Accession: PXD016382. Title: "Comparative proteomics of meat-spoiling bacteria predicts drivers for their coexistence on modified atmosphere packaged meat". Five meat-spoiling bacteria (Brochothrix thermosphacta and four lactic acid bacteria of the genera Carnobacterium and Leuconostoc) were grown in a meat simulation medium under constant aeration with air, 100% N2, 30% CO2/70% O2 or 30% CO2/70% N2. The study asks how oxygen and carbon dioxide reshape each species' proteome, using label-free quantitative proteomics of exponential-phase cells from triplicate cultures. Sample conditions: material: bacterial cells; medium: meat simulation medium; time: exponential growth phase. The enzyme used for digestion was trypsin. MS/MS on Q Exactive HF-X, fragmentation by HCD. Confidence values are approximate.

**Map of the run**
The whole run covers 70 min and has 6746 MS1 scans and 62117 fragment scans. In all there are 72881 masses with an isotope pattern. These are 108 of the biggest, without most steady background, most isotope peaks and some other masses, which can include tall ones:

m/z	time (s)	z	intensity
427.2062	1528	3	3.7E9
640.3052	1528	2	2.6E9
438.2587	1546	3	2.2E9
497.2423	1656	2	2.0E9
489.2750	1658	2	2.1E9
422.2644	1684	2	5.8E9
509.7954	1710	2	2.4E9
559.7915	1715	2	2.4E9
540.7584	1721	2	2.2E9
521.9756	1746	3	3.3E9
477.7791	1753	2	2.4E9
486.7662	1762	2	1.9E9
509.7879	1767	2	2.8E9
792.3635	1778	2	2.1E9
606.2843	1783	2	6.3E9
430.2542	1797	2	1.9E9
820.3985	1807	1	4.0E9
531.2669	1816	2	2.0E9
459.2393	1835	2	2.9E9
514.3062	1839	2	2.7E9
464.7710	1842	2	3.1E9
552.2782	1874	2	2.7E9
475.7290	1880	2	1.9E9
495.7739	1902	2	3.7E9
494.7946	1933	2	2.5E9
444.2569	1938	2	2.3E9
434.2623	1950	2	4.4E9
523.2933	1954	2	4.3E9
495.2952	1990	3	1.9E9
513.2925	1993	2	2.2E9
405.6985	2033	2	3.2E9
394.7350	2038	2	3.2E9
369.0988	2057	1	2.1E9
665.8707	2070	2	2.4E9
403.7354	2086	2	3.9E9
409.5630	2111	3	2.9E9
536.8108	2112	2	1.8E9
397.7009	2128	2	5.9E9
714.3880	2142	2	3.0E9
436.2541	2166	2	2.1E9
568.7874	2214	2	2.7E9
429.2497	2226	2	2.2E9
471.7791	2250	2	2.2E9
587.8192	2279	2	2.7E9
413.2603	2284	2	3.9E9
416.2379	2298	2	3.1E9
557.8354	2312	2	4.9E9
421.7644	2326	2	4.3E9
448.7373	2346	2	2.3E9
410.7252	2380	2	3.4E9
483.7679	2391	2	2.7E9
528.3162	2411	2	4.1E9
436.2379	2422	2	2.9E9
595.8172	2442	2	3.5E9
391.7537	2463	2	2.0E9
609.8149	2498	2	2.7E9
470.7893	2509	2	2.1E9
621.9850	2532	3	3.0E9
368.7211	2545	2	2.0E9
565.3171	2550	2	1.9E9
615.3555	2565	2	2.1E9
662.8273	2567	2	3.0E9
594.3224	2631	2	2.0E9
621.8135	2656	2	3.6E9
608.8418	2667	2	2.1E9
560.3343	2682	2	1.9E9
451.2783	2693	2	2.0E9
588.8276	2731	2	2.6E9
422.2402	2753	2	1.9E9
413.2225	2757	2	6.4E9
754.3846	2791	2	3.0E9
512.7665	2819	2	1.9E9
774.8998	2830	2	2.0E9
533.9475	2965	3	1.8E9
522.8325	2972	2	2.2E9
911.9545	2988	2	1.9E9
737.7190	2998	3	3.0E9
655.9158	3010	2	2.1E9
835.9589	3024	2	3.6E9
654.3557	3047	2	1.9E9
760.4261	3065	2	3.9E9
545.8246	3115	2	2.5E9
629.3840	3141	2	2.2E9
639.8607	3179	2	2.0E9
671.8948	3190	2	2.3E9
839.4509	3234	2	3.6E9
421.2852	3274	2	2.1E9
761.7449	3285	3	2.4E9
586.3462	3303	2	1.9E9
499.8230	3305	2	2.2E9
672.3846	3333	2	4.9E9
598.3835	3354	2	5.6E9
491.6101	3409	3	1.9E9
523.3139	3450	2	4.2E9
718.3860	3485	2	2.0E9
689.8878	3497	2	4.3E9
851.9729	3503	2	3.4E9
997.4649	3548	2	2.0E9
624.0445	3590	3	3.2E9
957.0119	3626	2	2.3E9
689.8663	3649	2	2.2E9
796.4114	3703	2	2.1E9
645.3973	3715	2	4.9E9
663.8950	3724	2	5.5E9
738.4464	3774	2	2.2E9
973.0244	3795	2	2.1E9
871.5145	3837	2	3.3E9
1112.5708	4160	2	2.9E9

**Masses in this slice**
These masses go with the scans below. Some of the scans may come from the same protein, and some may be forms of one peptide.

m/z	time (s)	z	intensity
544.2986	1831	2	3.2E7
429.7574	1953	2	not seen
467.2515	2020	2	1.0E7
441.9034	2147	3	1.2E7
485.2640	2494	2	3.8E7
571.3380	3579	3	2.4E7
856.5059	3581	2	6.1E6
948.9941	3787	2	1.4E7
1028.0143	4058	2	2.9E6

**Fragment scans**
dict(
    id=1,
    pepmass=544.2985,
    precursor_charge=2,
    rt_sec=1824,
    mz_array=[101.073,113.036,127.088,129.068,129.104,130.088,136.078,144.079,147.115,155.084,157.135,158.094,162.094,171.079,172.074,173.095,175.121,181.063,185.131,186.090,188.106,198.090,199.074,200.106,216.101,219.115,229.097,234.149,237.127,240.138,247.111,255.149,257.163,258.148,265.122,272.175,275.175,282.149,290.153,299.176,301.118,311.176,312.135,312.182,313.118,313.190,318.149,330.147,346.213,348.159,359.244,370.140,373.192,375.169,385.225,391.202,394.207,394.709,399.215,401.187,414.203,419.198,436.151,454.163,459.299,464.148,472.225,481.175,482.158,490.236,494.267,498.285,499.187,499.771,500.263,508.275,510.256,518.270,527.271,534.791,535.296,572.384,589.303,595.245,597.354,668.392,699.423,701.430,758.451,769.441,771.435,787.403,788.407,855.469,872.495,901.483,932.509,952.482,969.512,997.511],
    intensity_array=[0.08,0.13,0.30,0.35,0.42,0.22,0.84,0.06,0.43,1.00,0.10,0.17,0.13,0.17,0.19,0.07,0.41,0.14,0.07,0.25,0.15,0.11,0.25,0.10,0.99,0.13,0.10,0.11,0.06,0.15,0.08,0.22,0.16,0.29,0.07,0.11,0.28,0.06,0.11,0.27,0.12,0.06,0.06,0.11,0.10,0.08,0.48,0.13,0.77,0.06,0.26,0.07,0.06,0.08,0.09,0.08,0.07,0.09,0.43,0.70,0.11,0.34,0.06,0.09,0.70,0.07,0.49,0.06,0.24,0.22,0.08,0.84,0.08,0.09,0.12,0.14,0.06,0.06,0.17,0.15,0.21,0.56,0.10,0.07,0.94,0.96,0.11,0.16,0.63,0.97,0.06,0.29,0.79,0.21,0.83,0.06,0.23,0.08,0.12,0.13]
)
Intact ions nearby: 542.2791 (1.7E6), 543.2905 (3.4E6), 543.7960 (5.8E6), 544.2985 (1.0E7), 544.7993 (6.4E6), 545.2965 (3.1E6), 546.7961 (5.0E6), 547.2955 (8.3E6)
Hits:
* TNNGEILAQK (firm, 99%)
Source protein: a variant or close relative of Sugar-phosphatase (yidA, A0AAW8RBG6)
Peak assignments:
* 101.073 = imm. Q
* 129.104 = y1-H2O
* 130.088 = y1-NH3
* 147.115 = y1
* 188.106 = a2
* 198.090 = b2-H2O
* 199.074 = b2-NH3
* 216.101 = b2
* 257.163 = y2-H2O
* 258.148 = y2-NH3
* 275.175 = y2
* 301.118 = internal-NGE
* 312.135 = b3-H2O
* 313.118 = b3-NH3
* 313.190 = internal-LAQ
* 330.147 = b3
* 346.213 = y3
* 370.140 = b4-NH3
* 414.203 = internal-NGEI
* 459.299 = y4
* 499.187 = b5-NH3
* 535.296 = prec-H2O^2+
* 572.384 = y5
* 701.430 = y6
* 758.451 = y7
* 855.469 = y8-NH3
* 872.495 = y8
* 969.512 = y9-NH3

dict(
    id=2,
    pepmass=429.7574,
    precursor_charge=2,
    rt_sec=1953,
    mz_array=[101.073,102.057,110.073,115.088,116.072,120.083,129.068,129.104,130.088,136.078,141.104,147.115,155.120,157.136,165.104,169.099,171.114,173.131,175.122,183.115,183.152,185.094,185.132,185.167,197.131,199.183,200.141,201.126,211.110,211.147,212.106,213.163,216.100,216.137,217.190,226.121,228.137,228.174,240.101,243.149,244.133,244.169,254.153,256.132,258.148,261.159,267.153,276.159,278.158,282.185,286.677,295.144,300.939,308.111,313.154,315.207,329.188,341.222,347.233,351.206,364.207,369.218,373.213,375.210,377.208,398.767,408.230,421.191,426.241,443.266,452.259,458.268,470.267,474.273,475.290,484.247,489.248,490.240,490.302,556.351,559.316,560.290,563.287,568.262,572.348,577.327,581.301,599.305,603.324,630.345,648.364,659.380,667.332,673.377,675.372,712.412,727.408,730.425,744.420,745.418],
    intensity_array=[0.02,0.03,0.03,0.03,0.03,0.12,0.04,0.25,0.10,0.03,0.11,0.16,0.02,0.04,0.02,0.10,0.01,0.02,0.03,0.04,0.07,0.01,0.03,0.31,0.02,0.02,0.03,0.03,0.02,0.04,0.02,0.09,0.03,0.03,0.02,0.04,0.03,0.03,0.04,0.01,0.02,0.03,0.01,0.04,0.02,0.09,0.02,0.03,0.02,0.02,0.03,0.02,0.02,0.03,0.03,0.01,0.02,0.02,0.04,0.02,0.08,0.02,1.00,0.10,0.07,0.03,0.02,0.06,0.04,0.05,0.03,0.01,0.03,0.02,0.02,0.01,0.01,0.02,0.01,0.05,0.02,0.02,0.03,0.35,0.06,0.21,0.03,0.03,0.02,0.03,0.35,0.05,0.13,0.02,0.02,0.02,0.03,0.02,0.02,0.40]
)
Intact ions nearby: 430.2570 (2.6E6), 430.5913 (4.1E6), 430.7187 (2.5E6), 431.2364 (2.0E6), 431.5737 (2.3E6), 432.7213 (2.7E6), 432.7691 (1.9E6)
Hits:
* IPASLTEK (firm, 99%)
Source protein: Sugar-phosphatase (yidA, A0AAW8RBG6)
Peak assignments:
* 102.057 = imm. E
* 129.104 = y1-H2O
* 130.088 = y1-NH3
* 141.104 = internal-PA-CO
* 147.115 = y1
* 169.099 = internal-PA
* 173.131 = internal-SL-CO
* 183.115 = internal-SL-H2O
* 183.152 = a2
* 201.126 = internal-SL
* 211.147 = b2
* 256.132 = internal-PAS
* 258.148 = y2-H2O
* 276.159 = y2
* 282.185 = b3
* 341.222 = a4
* 351.206 = b4-H2O
* 364.207 = y7-H2O^2+
* 369.218 = b4
* 373.213 = y7^2+
* 377.208 = y3
* 470.267 = internal-PASLT
* 559.316 = y5-H2O
* 577.327 = y5
* 648.364 = y6
* 727.408 = y7-H2O
* 745.418 = y7
Likely interfering peptide: KVSQLASPQSLK, charge 3, m/z 429.26; its peaks: b2 228.174, b3 315.207, y3 347.233, b4 443.266, y4 475.290, b5 556.351, y5 572.348, y6 659.380

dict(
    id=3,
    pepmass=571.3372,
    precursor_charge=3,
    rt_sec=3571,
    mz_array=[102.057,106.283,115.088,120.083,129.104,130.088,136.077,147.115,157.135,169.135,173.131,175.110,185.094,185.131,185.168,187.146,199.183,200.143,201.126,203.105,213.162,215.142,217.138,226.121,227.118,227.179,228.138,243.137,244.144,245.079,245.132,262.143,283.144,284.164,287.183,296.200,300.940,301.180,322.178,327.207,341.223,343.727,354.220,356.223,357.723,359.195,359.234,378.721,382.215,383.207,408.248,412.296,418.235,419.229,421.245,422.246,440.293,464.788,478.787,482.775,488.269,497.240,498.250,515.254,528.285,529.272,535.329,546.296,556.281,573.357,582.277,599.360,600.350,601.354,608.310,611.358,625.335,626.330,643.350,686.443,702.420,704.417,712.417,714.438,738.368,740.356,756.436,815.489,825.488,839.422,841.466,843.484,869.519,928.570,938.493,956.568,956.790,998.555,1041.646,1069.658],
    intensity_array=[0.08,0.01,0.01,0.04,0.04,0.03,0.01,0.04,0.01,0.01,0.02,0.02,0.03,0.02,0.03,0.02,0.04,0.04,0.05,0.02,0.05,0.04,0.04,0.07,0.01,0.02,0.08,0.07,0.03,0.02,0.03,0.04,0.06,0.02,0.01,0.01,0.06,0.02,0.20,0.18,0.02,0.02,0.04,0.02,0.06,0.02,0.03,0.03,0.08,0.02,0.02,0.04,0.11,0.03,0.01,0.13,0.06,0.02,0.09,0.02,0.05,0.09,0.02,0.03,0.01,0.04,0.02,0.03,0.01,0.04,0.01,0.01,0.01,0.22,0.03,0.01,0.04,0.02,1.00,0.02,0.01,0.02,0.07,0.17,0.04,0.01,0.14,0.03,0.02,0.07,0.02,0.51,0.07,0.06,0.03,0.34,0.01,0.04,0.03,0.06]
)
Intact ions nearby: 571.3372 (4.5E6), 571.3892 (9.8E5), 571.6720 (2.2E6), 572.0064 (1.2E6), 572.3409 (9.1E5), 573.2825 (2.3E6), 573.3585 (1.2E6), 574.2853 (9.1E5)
Hits:
* SRPFLLELLPQGVDK (firm, 99%)
Source protein: Sugar-phosphatase (yidA, A0AAW8RBG6)
Peak assignments:
* 102.057 = imm. E
* 120.083 = imm. F
* 129.104 = y1-H2O
* 130.088 = y1-NH3
* 147.115 = y1
* 199.183 = internal-LL-CO
* 215.142 = internal-LE-CO
* 217.138 = internal-PF-CO
* 226.121 = internal-PQ
* 227.118 = b2-NH3
* 227.179 = internal-LL
* 243.137 = internal-LE
* 244.144 = b2
* 245.132 = internal-PF
* 262.143 = y2
* 283.144 = internal-PQG
* 301.180 = b5^2+
* 322.178 = y6^2+
* 356.223 = internal-LLE
* 357.723 = b6^2+
* 378.721 = y7^2+
* 382.215 = internal-PQGV
* 418.235 = y4
* 422.246 = b7^2+
* 478.787 = b8^2+
* 488.269 = b4
* 497.240 = internal-PQGVD
* 528.285 = y5-H2O
* 529.272 = y5-NH3
* 535.329 = b9^2+
* 546.296 = y5
* 573.357 = a5
* 600.350 = internal-PFLLE
* 601.354 = b5
* 625.335 = y6-H2O
* 643.350 = y6
* 686.443 = a6
* 714.438 = b6
* 756.436 = y7
* 815.489 = a7
* 843.484 = b7
* 869.519 = y8
* 928.570 = a8
* 956.568 = b8
* 1069.658 = b9

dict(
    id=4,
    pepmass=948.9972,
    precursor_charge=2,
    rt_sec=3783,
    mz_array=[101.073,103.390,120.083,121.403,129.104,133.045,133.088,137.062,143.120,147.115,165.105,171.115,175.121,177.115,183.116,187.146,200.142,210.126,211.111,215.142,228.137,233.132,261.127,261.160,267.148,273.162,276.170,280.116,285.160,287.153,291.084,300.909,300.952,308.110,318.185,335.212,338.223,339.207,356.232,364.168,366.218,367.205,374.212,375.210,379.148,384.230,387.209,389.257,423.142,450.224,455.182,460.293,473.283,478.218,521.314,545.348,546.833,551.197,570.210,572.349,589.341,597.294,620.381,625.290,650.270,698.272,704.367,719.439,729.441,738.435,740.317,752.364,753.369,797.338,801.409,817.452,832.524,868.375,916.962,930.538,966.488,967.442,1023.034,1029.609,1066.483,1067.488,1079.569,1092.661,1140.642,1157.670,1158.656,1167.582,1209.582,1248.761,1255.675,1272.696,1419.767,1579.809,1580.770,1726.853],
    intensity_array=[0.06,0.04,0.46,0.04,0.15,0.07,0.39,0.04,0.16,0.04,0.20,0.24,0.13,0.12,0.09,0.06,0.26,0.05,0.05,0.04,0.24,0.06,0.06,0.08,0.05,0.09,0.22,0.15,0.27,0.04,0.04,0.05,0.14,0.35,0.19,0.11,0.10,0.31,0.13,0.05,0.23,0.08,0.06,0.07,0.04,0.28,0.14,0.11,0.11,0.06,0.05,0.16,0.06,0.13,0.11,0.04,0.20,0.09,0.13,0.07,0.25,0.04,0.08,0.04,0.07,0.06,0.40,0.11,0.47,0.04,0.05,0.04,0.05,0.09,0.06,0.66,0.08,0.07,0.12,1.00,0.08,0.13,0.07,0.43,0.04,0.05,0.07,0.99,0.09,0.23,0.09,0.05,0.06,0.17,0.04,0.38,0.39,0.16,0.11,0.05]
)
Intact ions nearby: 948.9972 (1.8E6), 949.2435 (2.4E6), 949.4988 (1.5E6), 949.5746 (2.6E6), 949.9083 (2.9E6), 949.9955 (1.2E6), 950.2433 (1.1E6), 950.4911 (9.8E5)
Hits:
* AVFC[+57.0215]FDQVILDEAITR (firm, 99%)
Source protein: Sugar-phosphatase (yidA, A0AAW8RBG6)
Peak assignments:
* 101.073 = imm. Q
* 120.083 = imm. F
* 133.045 = imm. C(cam)
* 143.120 = a2
* 171.115 = b2
* 175.121 = y1
* 187.146 = internal-IT-CO
* 200.142 = internal-QV-CO
* 215.142 = internal-IT
* 228.137 = internal-QV
* 276.170 = y2
* 280.116 = internal-FC[+57.0215]-CO
* 308.110 = internal-FC[+57.0215]
* 318.185 = b3
* 389.257 = y3
* 423.142 = internal-C[+57.0215]FD
* 450.224 = a4
* 455.182 = internal-FC[+57.0215]F
* 460.293 = y4
* 478.218 = b4
* 551.197 = internal-C[+57.0215]FDQ
* 570.210 = internal-FC[+57.0215]FD
* 589.341 = y5
* 597.294 = a5
* 625.290 = b5
* 704.367 = y6
* 740.317 = b6
* 817.452 = y7
* 868.375 = b7
* 930.538 = y8
* 967.442 = b8
* 1029.609 = y9
* 1140.642 = y10-NH3
* 1157.670 = y10
* 1255.675 = y11-NH3
* 1272.696 = y11
* 1419.767 = y12
* 1579.809 = y13

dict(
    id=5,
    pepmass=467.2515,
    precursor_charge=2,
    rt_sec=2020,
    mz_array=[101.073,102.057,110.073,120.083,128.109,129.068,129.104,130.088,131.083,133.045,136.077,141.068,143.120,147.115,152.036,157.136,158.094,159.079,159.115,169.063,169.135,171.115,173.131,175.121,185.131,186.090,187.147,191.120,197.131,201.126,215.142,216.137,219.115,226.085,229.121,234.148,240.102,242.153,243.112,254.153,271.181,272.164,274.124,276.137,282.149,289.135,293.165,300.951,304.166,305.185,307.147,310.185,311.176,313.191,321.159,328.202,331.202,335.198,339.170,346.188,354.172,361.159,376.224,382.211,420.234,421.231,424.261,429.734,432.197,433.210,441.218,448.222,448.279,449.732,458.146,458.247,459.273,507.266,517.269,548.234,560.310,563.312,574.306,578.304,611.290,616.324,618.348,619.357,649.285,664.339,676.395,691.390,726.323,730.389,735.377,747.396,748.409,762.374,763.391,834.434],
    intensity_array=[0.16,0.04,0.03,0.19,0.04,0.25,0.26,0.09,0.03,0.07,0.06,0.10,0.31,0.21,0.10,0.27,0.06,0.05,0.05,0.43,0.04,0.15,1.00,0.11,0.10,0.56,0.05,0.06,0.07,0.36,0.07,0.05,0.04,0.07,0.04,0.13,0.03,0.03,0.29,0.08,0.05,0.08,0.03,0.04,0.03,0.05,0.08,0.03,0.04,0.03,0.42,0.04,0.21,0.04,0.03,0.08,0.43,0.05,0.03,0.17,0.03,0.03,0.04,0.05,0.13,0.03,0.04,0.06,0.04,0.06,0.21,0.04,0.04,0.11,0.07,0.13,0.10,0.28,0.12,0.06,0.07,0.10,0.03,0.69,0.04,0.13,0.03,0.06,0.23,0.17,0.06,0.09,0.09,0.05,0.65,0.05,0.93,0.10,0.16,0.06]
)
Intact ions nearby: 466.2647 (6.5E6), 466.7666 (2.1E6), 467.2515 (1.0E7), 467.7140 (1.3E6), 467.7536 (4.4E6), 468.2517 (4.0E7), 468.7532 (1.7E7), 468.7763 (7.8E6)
Hits:
* GQGIASLC[+57.0215]K (firm, 99%)
Source protein: Sugar-phosphatase (yidA, A0AAW8RBG6)
Peak assignments:
* 101.073 = imm. Q
* 129.104 = y1-H2O
* 130.088 = y1-NH3
* 133.045 = imm. C(cam)
* 147.115 = y1
* 158.094 = a2
* 169.063 = b2-NH3
* 186.090 = b2
* 226.085 = b3-NH3
* 242.153 = internal-GIA
* 243.112 = b3
* 289.135 = y2-H2O
* 307.147 = y2
* 339.170 = b4-NH3
* 361.159 = internal-SLC[+57.0215]
* 420.234 = y3
* 429.734 = y8-H2O^2+
* 432.197 = internal-ASLC[+57.0215]
* 458.247 = prec-H2O^2+
* 507.266 = y4
* 578.304 = y5
* 691.390 = y6
* 748.409 = y7
Likely interfering peptide: TVAFGEPSK, charge 2, m/z 468.25; its peaks: b2 201.126, y2 234.148, b3 272.164, y3 331.202, y5 517.269, y6 664.339, y7 735.377

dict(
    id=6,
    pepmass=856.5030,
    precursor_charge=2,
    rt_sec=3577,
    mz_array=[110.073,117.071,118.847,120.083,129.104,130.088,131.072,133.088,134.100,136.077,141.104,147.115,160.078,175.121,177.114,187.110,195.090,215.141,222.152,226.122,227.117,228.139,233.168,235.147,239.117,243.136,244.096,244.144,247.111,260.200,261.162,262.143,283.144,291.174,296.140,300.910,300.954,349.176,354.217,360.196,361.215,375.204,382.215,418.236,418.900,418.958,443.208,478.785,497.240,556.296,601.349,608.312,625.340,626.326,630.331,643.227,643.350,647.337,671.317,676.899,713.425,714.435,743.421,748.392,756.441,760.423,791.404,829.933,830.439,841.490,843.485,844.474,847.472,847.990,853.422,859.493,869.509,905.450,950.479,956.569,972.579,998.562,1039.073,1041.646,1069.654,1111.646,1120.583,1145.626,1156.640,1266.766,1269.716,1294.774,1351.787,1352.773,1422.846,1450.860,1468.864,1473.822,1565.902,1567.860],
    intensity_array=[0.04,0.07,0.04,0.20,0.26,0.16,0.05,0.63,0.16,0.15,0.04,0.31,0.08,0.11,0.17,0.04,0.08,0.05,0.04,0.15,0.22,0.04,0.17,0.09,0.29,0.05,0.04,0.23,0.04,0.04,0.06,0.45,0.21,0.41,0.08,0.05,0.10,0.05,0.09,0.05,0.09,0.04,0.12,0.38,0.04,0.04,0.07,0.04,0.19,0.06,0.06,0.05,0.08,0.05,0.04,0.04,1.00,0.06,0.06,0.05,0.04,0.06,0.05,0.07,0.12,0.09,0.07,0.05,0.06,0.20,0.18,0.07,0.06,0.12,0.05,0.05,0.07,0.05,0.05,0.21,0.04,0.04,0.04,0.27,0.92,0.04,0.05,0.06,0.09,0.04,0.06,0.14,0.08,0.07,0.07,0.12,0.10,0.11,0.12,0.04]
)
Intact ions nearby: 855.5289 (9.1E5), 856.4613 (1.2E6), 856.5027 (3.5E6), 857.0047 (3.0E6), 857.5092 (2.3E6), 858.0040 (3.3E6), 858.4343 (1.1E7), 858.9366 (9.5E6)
The same neutral mass as scan 3, in a different charge state and at about the same time. Recurring here: that scan's b8^2+, b9, y1, y2, y4, y6, y7 and y8.
Hits:
* SRPFLLELLPQGVDK (firm, 99%)
Source protein: Sugar-phosphatase (yidA, A0AAW8RBG6)
Peak assignments:
* 120.083 = imm. F
* 129.104 = y1-H2O
* 130.088 = y1-NH3
* 147.115 = y1
* 215.141 = internal-LE-CO
* 226.122 = internal-PQ
* 227.117 = b2-NH3
* 233.168 = internal-FL-CO
* 243.136 = internal-LE
* 244.144 = b2
* 261.162 = internal-FL
* 262.143 = y2
* 283.144 = internal-PQG
* 361.215 = y3
* 382.215 = internal-PQGV
* 418.236 = y4
* 478.785 = b8^2+
* 497.240 = internal-PQGVD
* 601.349 = b5
* 625.340 = y6-H2O
* 626.326 = y6-NH3
* 643.350 = y6
* 714.435 = b6
* 756.441 = y7
* 843.485 = b7
* 847.990 = prec-NH3^2+
* 869.509 = y8
* 956.569 = b8
* 998.562 = y9
* 1069.654 = b9
* 1111.646 = y10
* 1266.766 = a11
* 1294.774 = b11
* 1351.787 = b12
* 1450.860 = b13
* 1468.864 = y13
* 1565.902 = b14

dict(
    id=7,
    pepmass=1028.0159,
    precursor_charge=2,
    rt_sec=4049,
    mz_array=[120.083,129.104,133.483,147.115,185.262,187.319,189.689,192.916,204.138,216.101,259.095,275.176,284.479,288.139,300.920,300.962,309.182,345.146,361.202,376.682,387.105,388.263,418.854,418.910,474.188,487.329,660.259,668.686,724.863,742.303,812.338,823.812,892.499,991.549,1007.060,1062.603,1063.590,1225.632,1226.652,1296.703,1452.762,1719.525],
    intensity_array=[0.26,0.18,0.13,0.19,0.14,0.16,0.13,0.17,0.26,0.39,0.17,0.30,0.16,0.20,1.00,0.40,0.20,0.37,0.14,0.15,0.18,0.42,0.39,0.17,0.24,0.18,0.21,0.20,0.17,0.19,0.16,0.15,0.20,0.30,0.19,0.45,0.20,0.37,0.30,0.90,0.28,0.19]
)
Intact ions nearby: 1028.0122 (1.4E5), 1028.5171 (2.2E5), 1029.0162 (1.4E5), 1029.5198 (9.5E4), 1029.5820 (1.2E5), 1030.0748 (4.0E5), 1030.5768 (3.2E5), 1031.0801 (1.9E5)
Hits:
* TNEEEGVAYAVEEFVLAGK (firm, 99%)
Source protein: Sugar-phosphatase (yidA, A0AAW8RBG6)
Peak assignments:
* 120.083 = imm. F
* 129.104 = y1-H2O
* 147.115 = y1
* 204.138 = y2
* 216.101 = b2
* 259.095 = internal-EE
* 275.176 = y3
* 345.146 = b3
* 388.263 = y4
* 474.188 = b4
* 487.329 = y5
* 660.259 = b6
* 742.303 = b7-NH3
* 812.338 = b8-H2O
* 892.499 = y8
* 991.549 = y9
* 1062.603 = y10
* 1296.703 = y12

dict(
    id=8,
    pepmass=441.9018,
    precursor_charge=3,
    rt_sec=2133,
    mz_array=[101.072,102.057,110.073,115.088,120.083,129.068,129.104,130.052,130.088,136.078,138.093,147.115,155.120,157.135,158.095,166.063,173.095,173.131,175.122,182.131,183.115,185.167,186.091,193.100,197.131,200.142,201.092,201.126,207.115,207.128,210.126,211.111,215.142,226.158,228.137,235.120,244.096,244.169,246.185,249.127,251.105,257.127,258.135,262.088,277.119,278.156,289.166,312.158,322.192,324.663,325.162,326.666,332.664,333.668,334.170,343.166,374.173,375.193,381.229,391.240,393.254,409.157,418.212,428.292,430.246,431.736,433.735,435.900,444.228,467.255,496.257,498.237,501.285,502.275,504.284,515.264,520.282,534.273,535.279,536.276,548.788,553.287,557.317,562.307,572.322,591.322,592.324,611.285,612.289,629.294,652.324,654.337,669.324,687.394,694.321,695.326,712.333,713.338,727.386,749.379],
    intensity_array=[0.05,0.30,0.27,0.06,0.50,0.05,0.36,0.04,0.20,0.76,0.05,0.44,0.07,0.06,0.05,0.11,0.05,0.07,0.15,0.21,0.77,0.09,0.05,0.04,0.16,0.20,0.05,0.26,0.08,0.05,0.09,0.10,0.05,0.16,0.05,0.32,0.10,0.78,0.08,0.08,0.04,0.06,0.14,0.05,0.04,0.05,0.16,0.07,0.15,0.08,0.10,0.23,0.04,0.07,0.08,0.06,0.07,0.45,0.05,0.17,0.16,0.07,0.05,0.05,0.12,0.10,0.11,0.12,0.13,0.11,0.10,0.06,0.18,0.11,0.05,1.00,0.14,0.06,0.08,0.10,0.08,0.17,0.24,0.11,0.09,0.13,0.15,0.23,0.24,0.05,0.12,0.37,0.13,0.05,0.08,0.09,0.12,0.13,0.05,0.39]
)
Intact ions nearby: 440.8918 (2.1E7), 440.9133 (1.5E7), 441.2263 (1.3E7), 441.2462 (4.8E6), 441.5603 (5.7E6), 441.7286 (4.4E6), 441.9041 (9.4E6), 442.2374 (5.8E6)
Hits:
* QVYALPHPENR (good, 90%)
Source protein: Sugar-phosphatase (yidA, A0AAW8RBG6)
Peak assignments:
* 101.072 = a1
* 102.057 = imm. E
* 110.073 = imm. H
* 136.078 = imm. Y
* 158.095 = y1-NH3
* 175.122 = y1
* 200.142 = a2
* 201.092 = y3-NH3^2+
* 210.126 = b2-H2O
* 211.111 = b2-NH3
* 228.137 = b2
* 258.135 = y4^2+
* 289.166 = y2
* 326.666 = y5^2+
* 374.173 = b3-NH3
* 375.193 = y6^2+
* 418.212 = y3
* 431.736 = y7^2+
* 435.900 = prec-H2O^3+
* 444.228 = b4-H2O
* 467.255 = y8^2+
* 498.237 = y4-NH3
* 515.264 = y4
* 548.788 = y9^2+
* 557.317 = b5-H2O
* 652.324 = y5
* 749.379 = y6

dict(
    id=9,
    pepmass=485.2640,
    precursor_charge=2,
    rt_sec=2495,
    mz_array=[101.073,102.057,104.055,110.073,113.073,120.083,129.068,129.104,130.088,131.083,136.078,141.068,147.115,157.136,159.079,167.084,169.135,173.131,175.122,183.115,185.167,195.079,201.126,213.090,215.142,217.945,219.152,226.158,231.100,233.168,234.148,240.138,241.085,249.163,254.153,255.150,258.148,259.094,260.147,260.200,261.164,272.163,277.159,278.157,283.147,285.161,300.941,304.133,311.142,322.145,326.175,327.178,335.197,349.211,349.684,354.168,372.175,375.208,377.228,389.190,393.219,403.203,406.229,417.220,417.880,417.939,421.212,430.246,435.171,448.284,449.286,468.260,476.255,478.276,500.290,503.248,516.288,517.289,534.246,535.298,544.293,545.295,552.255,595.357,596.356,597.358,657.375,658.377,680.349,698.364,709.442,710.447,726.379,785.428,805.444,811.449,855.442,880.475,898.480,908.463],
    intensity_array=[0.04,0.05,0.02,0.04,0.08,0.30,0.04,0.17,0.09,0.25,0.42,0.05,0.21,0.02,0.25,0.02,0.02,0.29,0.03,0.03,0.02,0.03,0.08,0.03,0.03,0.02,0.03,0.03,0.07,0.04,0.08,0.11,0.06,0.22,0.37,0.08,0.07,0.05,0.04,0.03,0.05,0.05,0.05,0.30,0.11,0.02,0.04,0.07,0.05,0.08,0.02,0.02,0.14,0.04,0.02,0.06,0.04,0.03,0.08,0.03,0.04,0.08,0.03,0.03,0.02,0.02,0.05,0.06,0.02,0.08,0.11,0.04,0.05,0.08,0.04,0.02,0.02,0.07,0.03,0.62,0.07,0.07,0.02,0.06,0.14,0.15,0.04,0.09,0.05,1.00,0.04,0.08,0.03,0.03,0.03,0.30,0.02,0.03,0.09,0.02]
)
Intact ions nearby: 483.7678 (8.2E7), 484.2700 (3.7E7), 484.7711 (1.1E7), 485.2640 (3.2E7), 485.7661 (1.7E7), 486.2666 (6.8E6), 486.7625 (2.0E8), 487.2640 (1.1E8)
Hits:
* ASLYGTVMK (firm, 99%)
Source protein: Sugar-phosphatase (yidA, A0AAW8RBG6)
Peak assignments:
* 104.055 = imm. M
* 129.104 = y1-H2O
* 130.088 = y1-NH3
* 131.083 = a2
* 136.078 = imm. Y
* 141.068 = b2-H2O
* 147.115 = y1
* 159.079 = b2
* 173.131 = internal-SL-CO
* 183.115 = internal-SL-H2O
* 201.126 = internal-SL
* 240.138 = internal-GTV-H2O
* 249.163 = internal-LY-CO
* 254.153 = b3-H2O
* 258.148 = internal-GTV
* 260.147 = y2-H2O
* 272.163 = b3
* 277.159 = internal-LY
* 278.157 = y2
* 304.133 = internal-YGT-H2O
* 322.145 = internal-YGT
* 349.684 = y6^2+
* 377.228 = y3
* 389.190 = internal-GTVM
* 406.229 = y7^2+
* 417.220 = b4-H2O
* 421.212 = internal-SLYG
* 476.255 = prec-H2O^2+
* 478.276 = y4
* 517.289 = y5-H2O
* 535.298 = y5
* 680.349 = y6-H2O
* 698.364 = y6
* 811.449 = y7
* 880.475 = y8-H2O
* 898.480 = y8

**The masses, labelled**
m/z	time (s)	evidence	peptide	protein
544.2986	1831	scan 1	TNNGEILAQK	a variant or close relative of yidA
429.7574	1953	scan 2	IPASLTEK	yidA
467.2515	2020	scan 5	GQGIASLC[+57.0215]K	yidA
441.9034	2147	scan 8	QVYALPHPENR	yidA
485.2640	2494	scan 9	ASLYGTVMK	yidA
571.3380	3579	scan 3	SRPFLLELLPQGVDK	yidA
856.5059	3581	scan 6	SRPFLLELLPQGVDK	yidA
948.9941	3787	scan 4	AVFC[+57.0215]FDQVILDEAITR	yidA
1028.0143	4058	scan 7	TNEEEGVAYAVEEFVLAGK	yidA

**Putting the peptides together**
- Scans 1, 2, 3, 4, 5, 6, 7, 8 and 9: 8 peptides of Sugar-phosphatase (yidA, A0AAW8RBG6) or of its close relatives.